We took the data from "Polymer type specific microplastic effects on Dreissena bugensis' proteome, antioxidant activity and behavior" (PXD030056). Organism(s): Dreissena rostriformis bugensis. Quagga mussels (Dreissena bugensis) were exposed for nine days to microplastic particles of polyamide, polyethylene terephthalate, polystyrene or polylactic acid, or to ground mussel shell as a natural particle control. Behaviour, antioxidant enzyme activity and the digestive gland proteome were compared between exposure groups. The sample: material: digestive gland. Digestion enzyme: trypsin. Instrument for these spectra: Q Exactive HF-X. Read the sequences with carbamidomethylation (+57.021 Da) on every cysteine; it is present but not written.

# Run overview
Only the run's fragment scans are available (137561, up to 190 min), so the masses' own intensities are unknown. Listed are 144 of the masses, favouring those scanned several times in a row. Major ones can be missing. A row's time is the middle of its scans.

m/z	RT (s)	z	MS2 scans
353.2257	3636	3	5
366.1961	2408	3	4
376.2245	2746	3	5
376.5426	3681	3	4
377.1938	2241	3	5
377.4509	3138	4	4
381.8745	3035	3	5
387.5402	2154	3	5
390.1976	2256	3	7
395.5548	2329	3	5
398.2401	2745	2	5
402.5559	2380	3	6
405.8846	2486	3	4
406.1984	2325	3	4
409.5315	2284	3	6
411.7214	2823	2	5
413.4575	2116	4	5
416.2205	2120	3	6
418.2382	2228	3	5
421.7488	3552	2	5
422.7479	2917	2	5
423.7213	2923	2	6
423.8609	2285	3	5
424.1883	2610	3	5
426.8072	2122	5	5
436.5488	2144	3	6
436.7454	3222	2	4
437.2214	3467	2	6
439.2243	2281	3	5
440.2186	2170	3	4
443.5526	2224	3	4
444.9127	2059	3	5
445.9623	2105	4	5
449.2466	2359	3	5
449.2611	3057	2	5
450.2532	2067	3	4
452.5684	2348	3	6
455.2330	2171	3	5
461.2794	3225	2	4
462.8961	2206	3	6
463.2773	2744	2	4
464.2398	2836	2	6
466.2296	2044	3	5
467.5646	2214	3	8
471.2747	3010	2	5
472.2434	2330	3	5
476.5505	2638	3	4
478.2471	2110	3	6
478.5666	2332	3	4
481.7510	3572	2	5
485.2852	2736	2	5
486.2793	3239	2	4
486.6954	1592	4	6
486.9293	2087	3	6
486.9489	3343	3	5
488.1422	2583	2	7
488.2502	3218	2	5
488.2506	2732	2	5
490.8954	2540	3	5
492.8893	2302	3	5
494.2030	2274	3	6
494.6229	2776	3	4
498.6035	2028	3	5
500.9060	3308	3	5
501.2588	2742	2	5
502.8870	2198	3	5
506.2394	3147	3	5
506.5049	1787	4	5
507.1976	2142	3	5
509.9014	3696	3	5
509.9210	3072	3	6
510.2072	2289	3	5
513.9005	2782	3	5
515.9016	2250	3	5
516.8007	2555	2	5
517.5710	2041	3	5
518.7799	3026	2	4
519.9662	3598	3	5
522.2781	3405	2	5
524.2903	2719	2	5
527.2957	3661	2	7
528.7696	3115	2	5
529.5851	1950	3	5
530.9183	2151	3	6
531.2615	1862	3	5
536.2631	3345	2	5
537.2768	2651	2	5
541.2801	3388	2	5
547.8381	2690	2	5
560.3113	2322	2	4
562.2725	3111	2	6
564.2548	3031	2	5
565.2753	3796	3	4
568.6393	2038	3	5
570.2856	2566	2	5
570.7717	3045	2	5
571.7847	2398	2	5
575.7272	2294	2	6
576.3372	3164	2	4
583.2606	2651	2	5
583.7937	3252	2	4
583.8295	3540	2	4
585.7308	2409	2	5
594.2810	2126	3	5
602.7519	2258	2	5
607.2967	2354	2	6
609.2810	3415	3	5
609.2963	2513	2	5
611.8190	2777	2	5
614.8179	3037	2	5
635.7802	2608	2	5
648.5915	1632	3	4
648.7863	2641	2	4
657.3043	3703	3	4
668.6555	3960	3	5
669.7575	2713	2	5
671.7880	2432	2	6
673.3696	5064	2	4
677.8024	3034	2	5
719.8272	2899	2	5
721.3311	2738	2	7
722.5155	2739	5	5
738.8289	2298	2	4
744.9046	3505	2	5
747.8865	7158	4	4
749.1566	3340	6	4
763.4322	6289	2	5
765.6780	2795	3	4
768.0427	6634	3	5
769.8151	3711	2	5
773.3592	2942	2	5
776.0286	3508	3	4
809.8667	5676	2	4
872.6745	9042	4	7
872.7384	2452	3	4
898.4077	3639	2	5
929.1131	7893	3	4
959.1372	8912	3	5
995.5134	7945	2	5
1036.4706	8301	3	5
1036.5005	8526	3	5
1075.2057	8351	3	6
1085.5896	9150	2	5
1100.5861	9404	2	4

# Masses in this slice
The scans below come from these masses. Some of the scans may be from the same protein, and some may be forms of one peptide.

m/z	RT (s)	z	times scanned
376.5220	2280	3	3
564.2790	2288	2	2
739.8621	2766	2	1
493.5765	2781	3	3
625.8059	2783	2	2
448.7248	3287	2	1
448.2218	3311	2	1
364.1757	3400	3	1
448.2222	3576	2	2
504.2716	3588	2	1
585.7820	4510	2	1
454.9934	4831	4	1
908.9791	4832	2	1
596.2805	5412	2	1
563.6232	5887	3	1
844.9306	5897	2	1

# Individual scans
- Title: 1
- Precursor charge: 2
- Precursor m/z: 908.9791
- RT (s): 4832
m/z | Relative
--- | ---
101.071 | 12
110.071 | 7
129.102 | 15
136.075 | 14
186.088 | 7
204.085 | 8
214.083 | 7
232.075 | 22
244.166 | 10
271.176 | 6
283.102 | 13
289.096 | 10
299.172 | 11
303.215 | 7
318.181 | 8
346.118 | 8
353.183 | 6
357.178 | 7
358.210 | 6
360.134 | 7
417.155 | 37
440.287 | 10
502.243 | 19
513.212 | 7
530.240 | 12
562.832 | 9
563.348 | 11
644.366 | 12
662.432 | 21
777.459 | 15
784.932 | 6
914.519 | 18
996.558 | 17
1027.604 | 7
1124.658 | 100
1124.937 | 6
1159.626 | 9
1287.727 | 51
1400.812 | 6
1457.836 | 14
Peak assignments: 303.215 (y2 +RK); 662.432 (y5 +VFI); 777.459 (y6 +D); 914.519 (y7 +H); 1027.604 (y8 +L); 1124.658 (y9 +P); 562.832 (y9++); 1287.727 (y10 +Y); 644.366 (y10++); 1400.812 (y11 +I); 1457.836 (y12 +G); 232.075 (b2 +AC); 360.134 (b3 +Q); 417.155 (b4 +G); 530.240 (b5 +I); 129.102 (y1-H2O); 784.932 (y13-NH3++); 513.212 (b5-NH3); 502.243 (a5); 186.088 (int. QG); 289.096 (int. CQ); 299.172 (int. QGI); 346.118 (int. CQG); 101.071 (imm. Q); 110.071 (imm. H); 136.075 (imm. Y)
Likeliest peptide: ACQGIYPLHDVFIRK [0.99]
From: Small ribosomal subunit protein eS1 (DPMN_115966, A0A9D4KNV9, Dreissena polymorpha)

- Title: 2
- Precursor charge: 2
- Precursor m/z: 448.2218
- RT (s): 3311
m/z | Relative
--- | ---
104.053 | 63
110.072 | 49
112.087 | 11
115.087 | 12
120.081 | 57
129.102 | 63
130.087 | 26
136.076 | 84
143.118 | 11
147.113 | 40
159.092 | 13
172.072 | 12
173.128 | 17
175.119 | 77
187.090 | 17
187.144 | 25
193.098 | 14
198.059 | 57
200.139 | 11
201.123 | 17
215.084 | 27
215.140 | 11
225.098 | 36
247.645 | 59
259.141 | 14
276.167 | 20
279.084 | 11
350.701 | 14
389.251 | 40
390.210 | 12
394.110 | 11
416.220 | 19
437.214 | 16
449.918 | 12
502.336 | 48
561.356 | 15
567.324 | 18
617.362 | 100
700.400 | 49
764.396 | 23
Peak assignments: 175.119 (y1 +R); 276.167 (y2 +T); 389.251 (y3 +I); 502.336 (y4 +I); 617.362 (y5 +D); 764.396 (y6 +M[Oxidation]); 279.084 (b2 +MM[Oxidation]); 394.110 (b3 +D); 259.141 (y2-NH3); 700.400 (y6-CH4SO); 215.084 (b2-CH4SO); 416.220 (precursor-CH4SO++); 104.053 (imm. M); 112.087 (imm. R-NH3)
Likeliest peptide: MM[Oxidation]DIITR [0.90]; else M[Oxidation]MDIITR [0.05]
Positional isomers that this scan does not fully resolve.
From: Small ribosomal subunit protein eS1 (DPMN_115966, A0A9D4KNV9, Dreissena polymorpha)

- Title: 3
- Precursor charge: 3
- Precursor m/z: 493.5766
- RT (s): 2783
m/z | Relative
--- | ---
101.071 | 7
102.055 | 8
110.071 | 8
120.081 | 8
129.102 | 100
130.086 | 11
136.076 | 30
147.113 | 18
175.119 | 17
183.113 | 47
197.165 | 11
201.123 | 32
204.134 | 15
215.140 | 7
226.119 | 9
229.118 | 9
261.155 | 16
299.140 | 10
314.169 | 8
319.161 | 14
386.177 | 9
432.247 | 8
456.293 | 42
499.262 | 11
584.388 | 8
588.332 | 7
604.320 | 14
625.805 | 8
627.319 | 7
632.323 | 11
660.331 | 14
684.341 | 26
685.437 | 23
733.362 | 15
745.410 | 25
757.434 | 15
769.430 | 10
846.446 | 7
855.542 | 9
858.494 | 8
Peak assignments: 147.113 (y1 +K); 261.155 (y2 +N); 588.332 (y5 +EVV); 625.805 (y11++); 229.118 (b2 +EV); 129.102 (y1-H2O); 130.086 (y1-NH3); 102.055 (a1); 201.123 (a2)
Likeliest peptide: EVSSNDMKEVVNK [0.90]
From: Small ribosomal subunit protein eS1 (DPMN_115966, A0A9D4KNV9, Dreissena polymorpha)

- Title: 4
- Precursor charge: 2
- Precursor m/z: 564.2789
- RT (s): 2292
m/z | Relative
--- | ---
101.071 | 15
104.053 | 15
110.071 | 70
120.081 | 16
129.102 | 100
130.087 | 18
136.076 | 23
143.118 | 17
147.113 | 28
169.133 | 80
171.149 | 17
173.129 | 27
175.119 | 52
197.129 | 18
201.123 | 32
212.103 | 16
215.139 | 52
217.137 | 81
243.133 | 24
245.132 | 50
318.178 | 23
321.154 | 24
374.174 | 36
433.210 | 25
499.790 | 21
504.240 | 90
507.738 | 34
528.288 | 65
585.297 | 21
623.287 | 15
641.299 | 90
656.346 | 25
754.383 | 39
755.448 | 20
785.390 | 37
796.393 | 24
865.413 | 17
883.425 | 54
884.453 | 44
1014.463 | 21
Peak assignments: 147.113 (y1 +K); 318.178 (y4 +GGG); 504.240 (y6 +GE); 641.299 (y7 +H); 321.154 (y7++); 754.383 (y8 +L); 883.425 (y9 +E); 1014.463 (y10 +M); 507.738 (y10++); 245.132 (b2 +LM); 374.174 (b3 +E); 129.102 (y1-H2O); 130.087 (y1-NH3); 623.287 (y7-H2O); 865.413 (y9-H2O); 433.210 (y9-H2O++); 217.137 (a2); 215.139 (int. EL-CO); 243.133 (int. EL); 104.053 (imm. M); 110.071 (imm. H)
Likeliest peptide: LMELHGEGGGK [0.99]
From: Small ribosomal subunit protein eS1 (DPMN_115966, A0A9D4KNV9, Dreissena polymorpha)

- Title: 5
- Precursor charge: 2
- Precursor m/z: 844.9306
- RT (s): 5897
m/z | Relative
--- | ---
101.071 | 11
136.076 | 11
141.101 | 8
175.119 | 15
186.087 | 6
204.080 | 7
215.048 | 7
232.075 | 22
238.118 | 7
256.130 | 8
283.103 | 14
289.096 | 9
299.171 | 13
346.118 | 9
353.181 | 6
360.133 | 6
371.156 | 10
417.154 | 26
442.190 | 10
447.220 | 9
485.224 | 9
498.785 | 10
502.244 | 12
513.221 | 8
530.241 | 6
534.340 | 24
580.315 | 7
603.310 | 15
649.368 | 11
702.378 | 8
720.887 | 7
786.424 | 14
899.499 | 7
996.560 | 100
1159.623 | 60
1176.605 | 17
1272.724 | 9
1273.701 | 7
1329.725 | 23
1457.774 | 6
Relative to scan 1, this peptide measures about 128.10 Da lighter. The peaks in common include that scan's b2, b3, b4 and b5. Moved by the same mass: scan 1's y2 to 175.119 (y1 here), y5 to 534.340 (y4 here), y6 to 649.368 (y5 here), y7 to 786.424 (y6 here), y8 to 899.499 (y7 here).
Peak assignments: 175.119 (y1 +R); 534.340 (y4 +VFI); 649.368 (y5 +D); 786.424 (y6 +H); 899.499 (y7 +L); 996.560 (y8 +P); 498.785 (y8++); 1159.623 (y9 +Y); 580.315 (y9++); 1272.724 (y10 +I); 1329.725 (y11 +G); 1457.774 (y12 +Q); 232.075 (b2 +AC); 360.133 (b3 +Q); 417.154 (b4 +G); 530.241 (b5 +I); 720.887 (y12-NH3++); 204.080 (a2); 502.244 (a5); 186.087 (int. QG); 289.096 (int. CQ); 299.171 (int. QGI); 346.118 (int. CQG); 101.071 (imm. Q); 136.076 (imm. Y)
Likeliest peptide: ACQGIYPLHDVFIR [0.99]
From: Small ribosomal subunit protein eS1 (DPMN_115966, A0A9D4KNV9, Dreissena polymorpha)

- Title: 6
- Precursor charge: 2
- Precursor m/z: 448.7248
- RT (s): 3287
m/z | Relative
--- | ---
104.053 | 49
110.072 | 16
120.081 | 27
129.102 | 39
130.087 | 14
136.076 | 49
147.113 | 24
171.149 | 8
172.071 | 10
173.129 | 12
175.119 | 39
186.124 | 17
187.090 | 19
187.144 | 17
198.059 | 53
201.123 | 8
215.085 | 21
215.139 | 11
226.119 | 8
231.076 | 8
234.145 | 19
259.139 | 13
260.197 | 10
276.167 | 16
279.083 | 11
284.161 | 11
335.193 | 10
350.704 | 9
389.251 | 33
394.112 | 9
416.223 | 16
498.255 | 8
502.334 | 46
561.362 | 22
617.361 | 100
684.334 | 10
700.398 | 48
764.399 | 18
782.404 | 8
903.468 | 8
Peak assignments: 175.119 (y1 +R); 276.167 (y2 +T); 389.251 (y3 +I); 502.334 (y4 +I); 617.361 (y5 +D); 764.399 (y6 +M[Oxidation]); 279.083 (b2 +MM[Oxidation]); 394.112 (b3 +D); 259.139 (y2-NH3); 700.398 (y6-CH4SO); 215.085 (b2-CH4SO); 416.223 (precursor-CH4SO++); 104.053 (imm. M)
Likeliest peptide: MM[Oxidation]DIITR picked at isotope +1 [0.95]; else M[Oxidation]MDIITR picked at isotope +1 [0.05]
Positional isomers that this scan does not fully resolve.
From: Small ribosomal subunit protein eS1 (DPMN_115966, A0A9D4KNV9, Dreissena polymorpha)

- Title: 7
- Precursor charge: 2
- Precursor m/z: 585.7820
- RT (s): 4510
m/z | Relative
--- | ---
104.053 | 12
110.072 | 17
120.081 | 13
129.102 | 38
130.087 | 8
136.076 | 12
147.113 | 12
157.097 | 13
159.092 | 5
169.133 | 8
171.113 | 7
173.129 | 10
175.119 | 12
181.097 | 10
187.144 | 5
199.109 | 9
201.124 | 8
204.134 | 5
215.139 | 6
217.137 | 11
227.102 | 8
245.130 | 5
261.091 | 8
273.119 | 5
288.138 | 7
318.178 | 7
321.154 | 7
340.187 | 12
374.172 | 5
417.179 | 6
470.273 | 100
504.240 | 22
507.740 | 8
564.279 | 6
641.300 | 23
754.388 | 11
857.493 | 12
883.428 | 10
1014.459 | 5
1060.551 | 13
Relative to scan 4, this peptide measures about 43.01 Da heavier. The peaks in common include that scan's y4, y6, y7, y7++, y8, y9, y10 and y10++. Moved by the same mass: scan 4's b2 to 288.138, b3 to 417.179.
Peak assignments: 147.113 (y1 +K); 204.134 (y2 +G); 318.178 (y4 +GG); 504.240 (y6 +GE); 641.300 (y7 +H); 321.154 (y7++); 754.388 (y8 +L); 883.428 (y9 +E); 1014.459 (y10 +M); 507.740 (y10++); 157.097 (b1 +[Carbamyl]-L); 288.138 (b2 +M); 417.179 (b3 +E); 130.087 (y1-NH3); 129.102 (a1); 261.091 (int. ME); 374.172 (int. MEL); 104.053 (imm. M); 110.072 (imm. H)
Likeliest peptide: [Carbamyl]-LMELHGEGGGK [0.90]
From: Small ribosomal subunit protein eS1 (DPMN_115966, A0A9D4KNV9, Dreissena polymorpha)

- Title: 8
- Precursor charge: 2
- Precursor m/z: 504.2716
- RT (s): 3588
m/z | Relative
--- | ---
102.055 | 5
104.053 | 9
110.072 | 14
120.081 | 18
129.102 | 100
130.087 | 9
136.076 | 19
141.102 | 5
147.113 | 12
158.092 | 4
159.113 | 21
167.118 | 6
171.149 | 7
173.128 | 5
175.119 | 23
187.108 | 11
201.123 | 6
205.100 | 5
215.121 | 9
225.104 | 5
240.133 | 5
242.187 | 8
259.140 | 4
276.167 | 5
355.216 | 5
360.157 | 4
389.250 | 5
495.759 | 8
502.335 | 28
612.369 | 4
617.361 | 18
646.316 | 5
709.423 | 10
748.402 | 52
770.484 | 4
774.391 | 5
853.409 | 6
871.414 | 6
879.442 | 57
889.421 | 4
Relative to scan 2, this peptide measures about 112.10 Da heavier. Recurring here: scan 2's y1, y2, y3, y4 and y5.
Peak assignments: 175.119 (y1 +R); 276.167 (y2 +T); 389.250 (y3 +I); 502.335 (y4 +I); 617.361 (y5 +D); 748.402 (y6 +M); 879.442 (y7 +M); 158.092 (y1-NH3); 259.140 (y2-NH3); 495.759 (precursor-NH3++); 360.157 (int. MDI); 104.053 (imm. M)
Likeliest peptide: KMMDIITR [0.99]
From: Small ribosomal subunit protein eS1 (DPMN_115966, A0A9D4KNV9, Dreissena polymorpha)

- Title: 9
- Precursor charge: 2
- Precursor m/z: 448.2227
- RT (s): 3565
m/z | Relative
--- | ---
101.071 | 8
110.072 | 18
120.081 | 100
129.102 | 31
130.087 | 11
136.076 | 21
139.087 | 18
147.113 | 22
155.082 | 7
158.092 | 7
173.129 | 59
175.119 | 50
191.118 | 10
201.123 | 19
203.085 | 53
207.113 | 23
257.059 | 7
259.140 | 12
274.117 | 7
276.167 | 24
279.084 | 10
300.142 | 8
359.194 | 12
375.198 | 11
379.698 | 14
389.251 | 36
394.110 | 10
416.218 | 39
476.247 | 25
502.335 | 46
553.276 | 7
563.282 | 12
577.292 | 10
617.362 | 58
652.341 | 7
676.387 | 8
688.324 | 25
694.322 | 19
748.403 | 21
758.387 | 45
Same precursor as scan 2, but 4 min later. A modification may sit on another residue here, which would move the fragments between the two sites. The peaks in common include scan 2's b2, b3, y1, y2, y3, y4 and y5.
Peak assignments: 175.119 (y1 +R); 276.167 (y2 +T); 389.251 (y3 +I); 502.335 (y4 +I); 617.362 (y5 +D); 748.403 (y6 +M); 279.084 (b2 +M[Oxidation]M); 394.110 (b3 +D); 158.092 (y1-NH3); 259.140 (y2-NH3)
Likeliest peptide: M[Oxidation]MDIITR [0.98]
From: Small ribosomal subunit protein eS1 (DPMN_115966, A0A9D4KNV9, Dreissena polymorpha)

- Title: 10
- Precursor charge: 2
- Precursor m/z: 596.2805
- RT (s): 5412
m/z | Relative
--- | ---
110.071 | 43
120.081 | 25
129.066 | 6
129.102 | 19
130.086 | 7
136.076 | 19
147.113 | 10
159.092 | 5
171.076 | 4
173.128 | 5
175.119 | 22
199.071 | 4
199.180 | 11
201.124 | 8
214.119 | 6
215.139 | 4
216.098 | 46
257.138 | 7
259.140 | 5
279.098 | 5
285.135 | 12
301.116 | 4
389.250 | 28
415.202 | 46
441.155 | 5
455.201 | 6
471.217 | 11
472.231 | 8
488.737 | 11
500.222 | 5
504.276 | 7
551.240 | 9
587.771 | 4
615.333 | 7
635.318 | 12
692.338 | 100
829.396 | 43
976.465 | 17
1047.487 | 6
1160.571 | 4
Peak assignments: 175.119 (y1 +R); 389.250 (y3 +LT); 504.276 (y4 +D); 635.318 (y5 +M); 692.338 (y6 +G); 829.396 (y7 +H); 415.202 (y7++); 976.465 (y8 +F); 488.737 (y8++); 216.098 (b2 +TN); 500.222 (b4 +FH); 259.140 (y2-NH3); 199.071 (b2-NH3); 472.231 (a4); 587.771 (precursor-NH3++); 215.139 (int. LT); 257.138 (int. FH-CO); 285.135 (int. FH); 441.155 (int. HGMD); 110.071 (imm. H); 120.081 (imm. F)
Likeliest peptide: TNFHGMDLTR [0.99]
From: Small ribosomal subunit protein eS1 (DPMN_115966, A0A9D4KNV9, Dreissena polymorpha)

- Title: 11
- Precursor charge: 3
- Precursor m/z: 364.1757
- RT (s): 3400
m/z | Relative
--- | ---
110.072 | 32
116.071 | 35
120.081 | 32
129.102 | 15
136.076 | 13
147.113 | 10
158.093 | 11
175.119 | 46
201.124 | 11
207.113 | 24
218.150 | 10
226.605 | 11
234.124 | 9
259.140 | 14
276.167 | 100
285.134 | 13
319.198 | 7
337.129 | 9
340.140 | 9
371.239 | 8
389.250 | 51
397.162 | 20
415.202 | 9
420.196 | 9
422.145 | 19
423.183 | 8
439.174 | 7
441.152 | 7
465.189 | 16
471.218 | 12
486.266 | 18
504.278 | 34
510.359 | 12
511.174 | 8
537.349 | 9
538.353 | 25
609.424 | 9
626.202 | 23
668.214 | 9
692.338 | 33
Compared with scan 10, this peptide measures about 101.04 Da lighter. Recurring here: that scan's y1, y3, y4, y6 and y7++.
Peak assignments: 175.119 (y1 +R); 276.167 (y2 +T); 389.250 (y3 +L); 504.278 (y4 +D); 692.338 (y6 +GM); 415.202 (y7++ +H); 158.093 (y1-NH3); 259.140 (y2-NH3); 371.239 (y3-H2O); 486.266 (y4-H2O); 439.174 (b4-NH3); 234.124 (a2); 285.134 (int. FH); 441.152 (int. HGMD); 110.072 (imm. H); 120.081 (imm. F)
Likeliest peptide: NFHGMDLTR [0.99]
From: Small ribosomal subunit protein eS1 (DPMN_115966, A0A9D4KNV9, Dreissena polymorpha)

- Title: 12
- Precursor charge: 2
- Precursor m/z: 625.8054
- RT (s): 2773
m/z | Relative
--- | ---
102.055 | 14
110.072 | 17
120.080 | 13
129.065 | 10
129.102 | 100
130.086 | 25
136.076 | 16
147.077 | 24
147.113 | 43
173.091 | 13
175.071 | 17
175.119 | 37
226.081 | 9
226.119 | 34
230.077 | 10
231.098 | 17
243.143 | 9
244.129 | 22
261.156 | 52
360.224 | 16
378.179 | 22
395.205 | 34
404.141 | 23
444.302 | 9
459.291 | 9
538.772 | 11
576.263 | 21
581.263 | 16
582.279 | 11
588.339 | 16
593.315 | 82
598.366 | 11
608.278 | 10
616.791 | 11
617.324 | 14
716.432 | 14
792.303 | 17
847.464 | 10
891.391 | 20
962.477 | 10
Against scan 3, this peptide measures about 228.11 Da lighter. Recurring here: that scan's y1, y2 and y5.
Peak assignments: 147.113 (y1 +K); 261.156 (y2 +N); 360.224 (y3 +V); 459.291 (y4 +V); 588.339 (y5 +E); 716.432 (y6 +K); 847.464 (y7 +M); 538.772 (y9++ +ND); 582.279 (y10++ +S); 175.071 (b2 +SS); 404.141 (b4 +ND); 891.391 (b8); 129.102 (y1-H2O); 130.086 (y1-NH3); 243.143 (y2-H2O); 244.129 (y2-NH3); 147.077 (a2); 616.791 (precursor-H2O++); 102.055 (imm. E)
Likeliest peptide: SSNDMKEVVNK [0.99]
From: Small ribosomal subunit protein eS1 (DPMN_115966, A0A9D4KNV9, Dreissena polymorpha)

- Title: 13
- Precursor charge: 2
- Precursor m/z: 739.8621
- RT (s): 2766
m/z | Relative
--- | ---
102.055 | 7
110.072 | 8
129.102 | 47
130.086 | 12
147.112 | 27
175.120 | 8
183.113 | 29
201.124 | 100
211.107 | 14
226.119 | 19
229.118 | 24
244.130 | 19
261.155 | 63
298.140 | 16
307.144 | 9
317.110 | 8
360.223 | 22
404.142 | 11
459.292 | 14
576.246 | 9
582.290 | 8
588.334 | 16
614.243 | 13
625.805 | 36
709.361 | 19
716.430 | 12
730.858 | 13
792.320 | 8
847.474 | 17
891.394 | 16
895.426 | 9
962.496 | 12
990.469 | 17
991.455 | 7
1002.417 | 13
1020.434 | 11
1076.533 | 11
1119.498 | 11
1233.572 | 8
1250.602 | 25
Same neutral mass as scan 3, in a different charge state and at about the same time. Recurring here: scan 3's b2, y1, y2, y5 and y11++.
Peak assignments: 147.112 (y1 +K); 261.155 (y2 +N); 360.223 (y3 +V); 459.292 (y4 +V); 588.334 (y5 +E); 716.430 (y6 +K); 847.474 (y7 +M); 962.496 (y8 +D); 1076.533 (y9 +N); 582.290 (y10++ +S); 1250.602 (y11 +S); 625.805 (y11++); 229.118 (b2 +EV); 891.394 (b8); 1020.434 (b9 +E); 1119.498 (b10 +V); 129.102 (y1-H2O); 130.086 (y1-NH3); 244.130 (y2-NH3); 1233.572 (y11-NH3); 211.107 (b2-H2O); 298.140 (b3-H2O); 614.243 (b6-H2O); 1002.417 (b9-H2O); 102.055 (a1); 201.124 (a2); 730.858 (precursor-H2O++); 317.110 (int. SND); 404.142 (int. SSND)
Likeliest peptide: EVSSNDMKEVVNK [0.99]
From: Small ribosomal subunit protein eS1 (DPMN_115966, A0A9D4KNV9, Dreissena polymorpha)

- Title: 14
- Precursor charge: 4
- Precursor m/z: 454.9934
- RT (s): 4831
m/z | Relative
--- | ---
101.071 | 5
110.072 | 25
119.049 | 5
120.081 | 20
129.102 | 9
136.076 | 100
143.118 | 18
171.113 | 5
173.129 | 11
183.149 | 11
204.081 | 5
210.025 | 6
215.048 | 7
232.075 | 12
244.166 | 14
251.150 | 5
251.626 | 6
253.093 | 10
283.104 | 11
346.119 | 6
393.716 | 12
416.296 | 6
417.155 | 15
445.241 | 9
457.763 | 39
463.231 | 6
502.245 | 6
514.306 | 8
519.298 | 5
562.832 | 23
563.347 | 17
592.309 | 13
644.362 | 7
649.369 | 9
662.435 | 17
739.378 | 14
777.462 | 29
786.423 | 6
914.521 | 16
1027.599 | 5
Same neutral mass as scan 1, in a different charge state and at about the same time. Recurring here: scan 1's b2, b4, y5, y6, y7, y8, y9++ and y10++.
Peak assignments: 416.296 (y3 +IRK); 662.435 (y5 +VF); 777.462 (y6 +D); 914.521 (y7 +H); 457.763 (y7++); 1027.599 (y8 +L); 514.306 (y8++); 562.832 (y9++ +P); 644.362 (y10++ +Y); 232.075 (b2 +AC); 417.155 (b4 +QG); 129.102 (y1-H2O); 204.081 (a2); 143.118 (int. GI-CO); 171.113 (int. GI); 251.150 (int. LH); 253.093 (int. HD); 346.119 (int. CQG); 463.231 (int. PLHD); 101.071 (imm. Q); 110.072 (imm. H); 120.081 (imm. F); 136.076 (imm. Y)
Likeliest peptide: ACQGIYPLHDVFIRK [0.99]
From: Small ribosomal subunit protein eS1 (DPMN_115966, A0A9D4KNV9, Dreissena polymorpha)

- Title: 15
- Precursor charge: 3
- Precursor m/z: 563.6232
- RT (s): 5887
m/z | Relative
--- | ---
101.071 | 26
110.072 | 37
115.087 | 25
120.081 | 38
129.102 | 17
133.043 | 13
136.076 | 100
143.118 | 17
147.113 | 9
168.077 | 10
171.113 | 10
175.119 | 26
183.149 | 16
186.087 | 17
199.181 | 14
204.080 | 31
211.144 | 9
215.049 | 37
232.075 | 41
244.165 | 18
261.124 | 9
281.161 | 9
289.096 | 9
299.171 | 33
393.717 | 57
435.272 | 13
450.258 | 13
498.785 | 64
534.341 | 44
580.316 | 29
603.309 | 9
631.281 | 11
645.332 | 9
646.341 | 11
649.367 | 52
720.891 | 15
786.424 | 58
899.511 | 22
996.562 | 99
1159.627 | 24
The same neutral mass as scan 5, at another charge and at about the same time. The peaks in common include scan 5's y4, y5, y6, y7, y8, y8++, y9 and y9++.
Peak assignments: 175.119 (y1 +R); 435.272 (y3 +FI); 534.341 (y4 +V); 649.367 (y5 +D); 786.424 (y6 +H); 393.717 (y6++); 899.511 (y7 +L); 450.258 (y7++); 996.562 (y8 +P); 498.785 (y8++); 1159.627 (y9 +Y); 580.316 (y9++); 232.075 (b2 +AC); 720.891 (y12-NH3++); 204.080 (a2); 143.118 (int. GI-CO); 171.113 (int. GI); 183.149 (int. PL-CO); 186.087 (int. QG); 211.144 (int. PL); 261.124 (int. YP); 289.096 (int. CQ); 299.171 (int. QGI); 101.071 (imm. Q); 110.072 (imm. H); 120.081 (imm. F); 133.043 (imm. C(cam)); 136.076 (imm. Y)
Likeliest peptide: ACQGIYPLHDVFIR [0.99]
From: Small ribosomal subunit protein eS1 (DPMN_115966, A0A9D4KNV9, Dreissena polymorpha)

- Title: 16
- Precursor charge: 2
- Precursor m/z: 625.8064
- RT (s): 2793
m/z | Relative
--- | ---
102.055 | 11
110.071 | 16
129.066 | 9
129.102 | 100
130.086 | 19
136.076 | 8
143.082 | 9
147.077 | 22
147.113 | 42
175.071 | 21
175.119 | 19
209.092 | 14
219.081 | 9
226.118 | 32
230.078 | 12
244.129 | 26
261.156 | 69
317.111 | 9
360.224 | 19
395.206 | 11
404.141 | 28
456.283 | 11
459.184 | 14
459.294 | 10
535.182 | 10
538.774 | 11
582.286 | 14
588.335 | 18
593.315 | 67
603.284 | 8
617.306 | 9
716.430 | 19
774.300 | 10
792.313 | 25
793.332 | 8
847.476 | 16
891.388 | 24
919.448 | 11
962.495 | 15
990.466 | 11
Same precursor as scan 12 and at about the same time. The peaks in common include scan 12's y2, y3, y4, y5, y6, y7, y9++ and y10++.
Peak assignments: 147.113 (y1 +K); 261.156 (y2 +N); 360.224 (y3 +V); 459.294 (y4 +V); 588.335 (y5 +E); 716.430 (y6 +K); 847.476 (y7 +M); 962.495 (y8 +D); 538.774 (y9++ +N); 582.286 (y10++ +S); 175.071 (b2 +SS); 404.141 (b4 +ND); 535.182 (b5 +M); 792.313 (b7 +KE); 891.388 (b8 +V); 129.102 (y1-H2O); 130.086 (y1-NH3); 244.129 (y2-NH3); 147.077 (a2); 230.078 (int. ND); 317.111 (int. SND); 456.283 (int. KEVV); 102.055 (imm. E)
Likeliest peptide: SSNDMKEVVNK [0.99]
From: Small ribosomal subunit protein eS1 (DPMN_115966, A0A9D4KNV9, Dreissena polymorpha)

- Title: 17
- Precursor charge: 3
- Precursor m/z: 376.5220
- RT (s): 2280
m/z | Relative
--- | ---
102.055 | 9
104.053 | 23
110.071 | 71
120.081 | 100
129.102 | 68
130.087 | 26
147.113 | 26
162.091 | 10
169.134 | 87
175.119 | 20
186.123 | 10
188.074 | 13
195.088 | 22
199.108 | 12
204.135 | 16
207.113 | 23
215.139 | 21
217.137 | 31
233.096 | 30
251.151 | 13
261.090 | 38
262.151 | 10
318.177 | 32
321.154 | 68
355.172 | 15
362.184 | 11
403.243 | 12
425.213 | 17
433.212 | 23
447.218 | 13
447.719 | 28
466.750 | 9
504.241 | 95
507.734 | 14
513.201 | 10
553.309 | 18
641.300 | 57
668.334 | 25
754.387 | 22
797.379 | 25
The same neutral mass as scan 4, in a different charge state and at about the same time. Shared peaks include scan 4's y1, y4, y6, y7, y7++, y8 and y10++.
Peak assignments: 147.113 (y1 +K); 204.135 (y2 +G); 318.177 (y4 +GG); 447.218 (y5 +E); 504.241 (y6 +G); 641.300 (y7 +H); 321.154 (y7++); 754.387 (y8 +L); 507.734 (y10++ +ME); 129.102 (y1-H2O); 130.087 (y1-NH3); 186.123 (y2-H2O); 433.212 (y9-H2O++); 217.137 (a2); 195.088 (int. HG); 233.096 (int. ME-CO); 251.151 (int. LH); 261.090 (int. ME); 102.055 (imm. E); 104.053 (imm. M); 110.071 (imm. H)
Likeliest peptide: LMELHGEGGGK [0.99]
From: Small ribosomal subunit protein eS1 (DPMN_115966, A0A9D4KNV9, Dreissena polymorpha)

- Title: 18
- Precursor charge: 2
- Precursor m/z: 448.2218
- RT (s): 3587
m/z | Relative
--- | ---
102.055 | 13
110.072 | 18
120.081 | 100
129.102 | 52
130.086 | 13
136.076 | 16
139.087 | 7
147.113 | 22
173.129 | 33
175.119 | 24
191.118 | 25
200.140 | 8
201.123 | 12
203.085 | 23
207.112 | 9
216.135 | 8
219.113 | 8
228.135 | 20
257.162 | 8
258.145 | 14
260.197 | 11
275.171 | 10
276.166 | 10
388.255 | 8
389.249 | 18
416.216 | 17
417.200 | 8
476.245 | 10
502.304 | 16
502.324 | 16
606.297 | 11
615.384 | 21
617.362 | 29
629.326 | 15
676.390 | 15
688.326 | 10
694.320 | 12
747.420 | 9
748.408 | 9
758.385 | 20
Same precursor as scan 2, but 5 min later. A modification may sit on another residue here, which would move the fragments between the two sites. Shared peaks include scan 2's y1, y2, y3 and y5.
Peak assignments: 175.119 (y1 +R); 276.166 (y2 +T); 389.249 (y3 +I); 617.362 (y5 +DI); 748.408 (y6 +M)
Likeliest peptide: M[Oxidation]MDIITR [0.80]; else MM[Oxidation]DIITR [0.10]
Positional isomers that this scan does not fully resolve.
From: Small ribosomal subunit protein eS1 (DPMN_115966, A0A9D4KNV9, Dreissena polymorpha)

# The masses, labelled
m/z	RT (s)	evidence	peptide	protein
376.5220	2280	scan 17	LMELHGEGGGK	Small ribosomal subunit protein eS1 (A0A9D4KNV9)
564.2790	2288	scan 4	LMELHGEGGGK	Small ribosomal subunit protein eS1 (A0A9D4KNV9)
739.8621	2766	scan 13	EVSSNDMKEVVNK	Small ribosomal subunit protein eS1 (A0A9D4KNV9)
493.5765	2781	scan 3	EVSSNDMKEVVNK	Small ribosomal subunit protein eS1 (A0A9D4KNV9)
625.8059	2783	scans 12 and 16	SSNDMKEVVNK	Small ribosomal subunit protein eS1 (A0A9D4KNV9)
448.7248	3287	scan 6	MM[Oxidation]DIITR picked at isotope +1 (site uncertain)	Small ribosomal subunit protein eS1 (A0A9D4KNV9)
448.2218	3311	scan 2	MM[Oxidation]DIITR (site uncertain)	Small ribosomal subunit protein eS1 (A0A9D4KNV9)
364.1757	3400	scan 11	NFHGMDLTR	Small ribosomal subunit protein eS1 (A0A9D4KNV9)
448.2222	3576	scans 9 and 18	M[Oxidation]MDIITR	Small ribosomal subunit protein eS1 (A0A9D4KNV9)
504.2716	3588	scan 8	KMMDIITR	Small ribosomal subunit protein eS1 (A0A9D4KNV9)
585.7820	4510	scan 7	[Carbamyl]-LMELHGEGGGK	Small ribosomal subunit protein eS1 (A0A9D4KNV9)
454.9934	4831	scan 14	ACQGIYPLHDVFIRK	Small ribosomal subunit protein eS1 (A0A9D4KNV9)
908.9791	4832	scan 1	ACQGIYPLHDVFIRK	Small ribosomal subunit protein eS1 (A0A9D4KNV9)
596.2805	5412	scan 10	TNFHGMDLTR	Small ribosomal subunit protein eS1 (A0A9D4KNV9)
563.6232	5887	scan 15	ACQGIYPLHDVFIR	Small ribosomal subunit protein eS1 (A0A9D4KNV9)
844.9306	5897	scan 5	ACQGIYPLHDVFIR	Small ribosomal subunit protein eS1 (A0A9D4KNV9)

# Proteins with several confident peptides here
- Scans 1, 2, 3, 4, 5, 6, 7, 8, 9, 10, 11, 12, 13, 14, 15, 16, 17 and 18: 9 peptides of Small ribosomal subunit protein eS1 (DPMN_115966, A0A9D4KNV9, Dreissena polymorpha). These scans cover residues 98-107, 167-187, 200-214 and 228-238 of its 262 residues.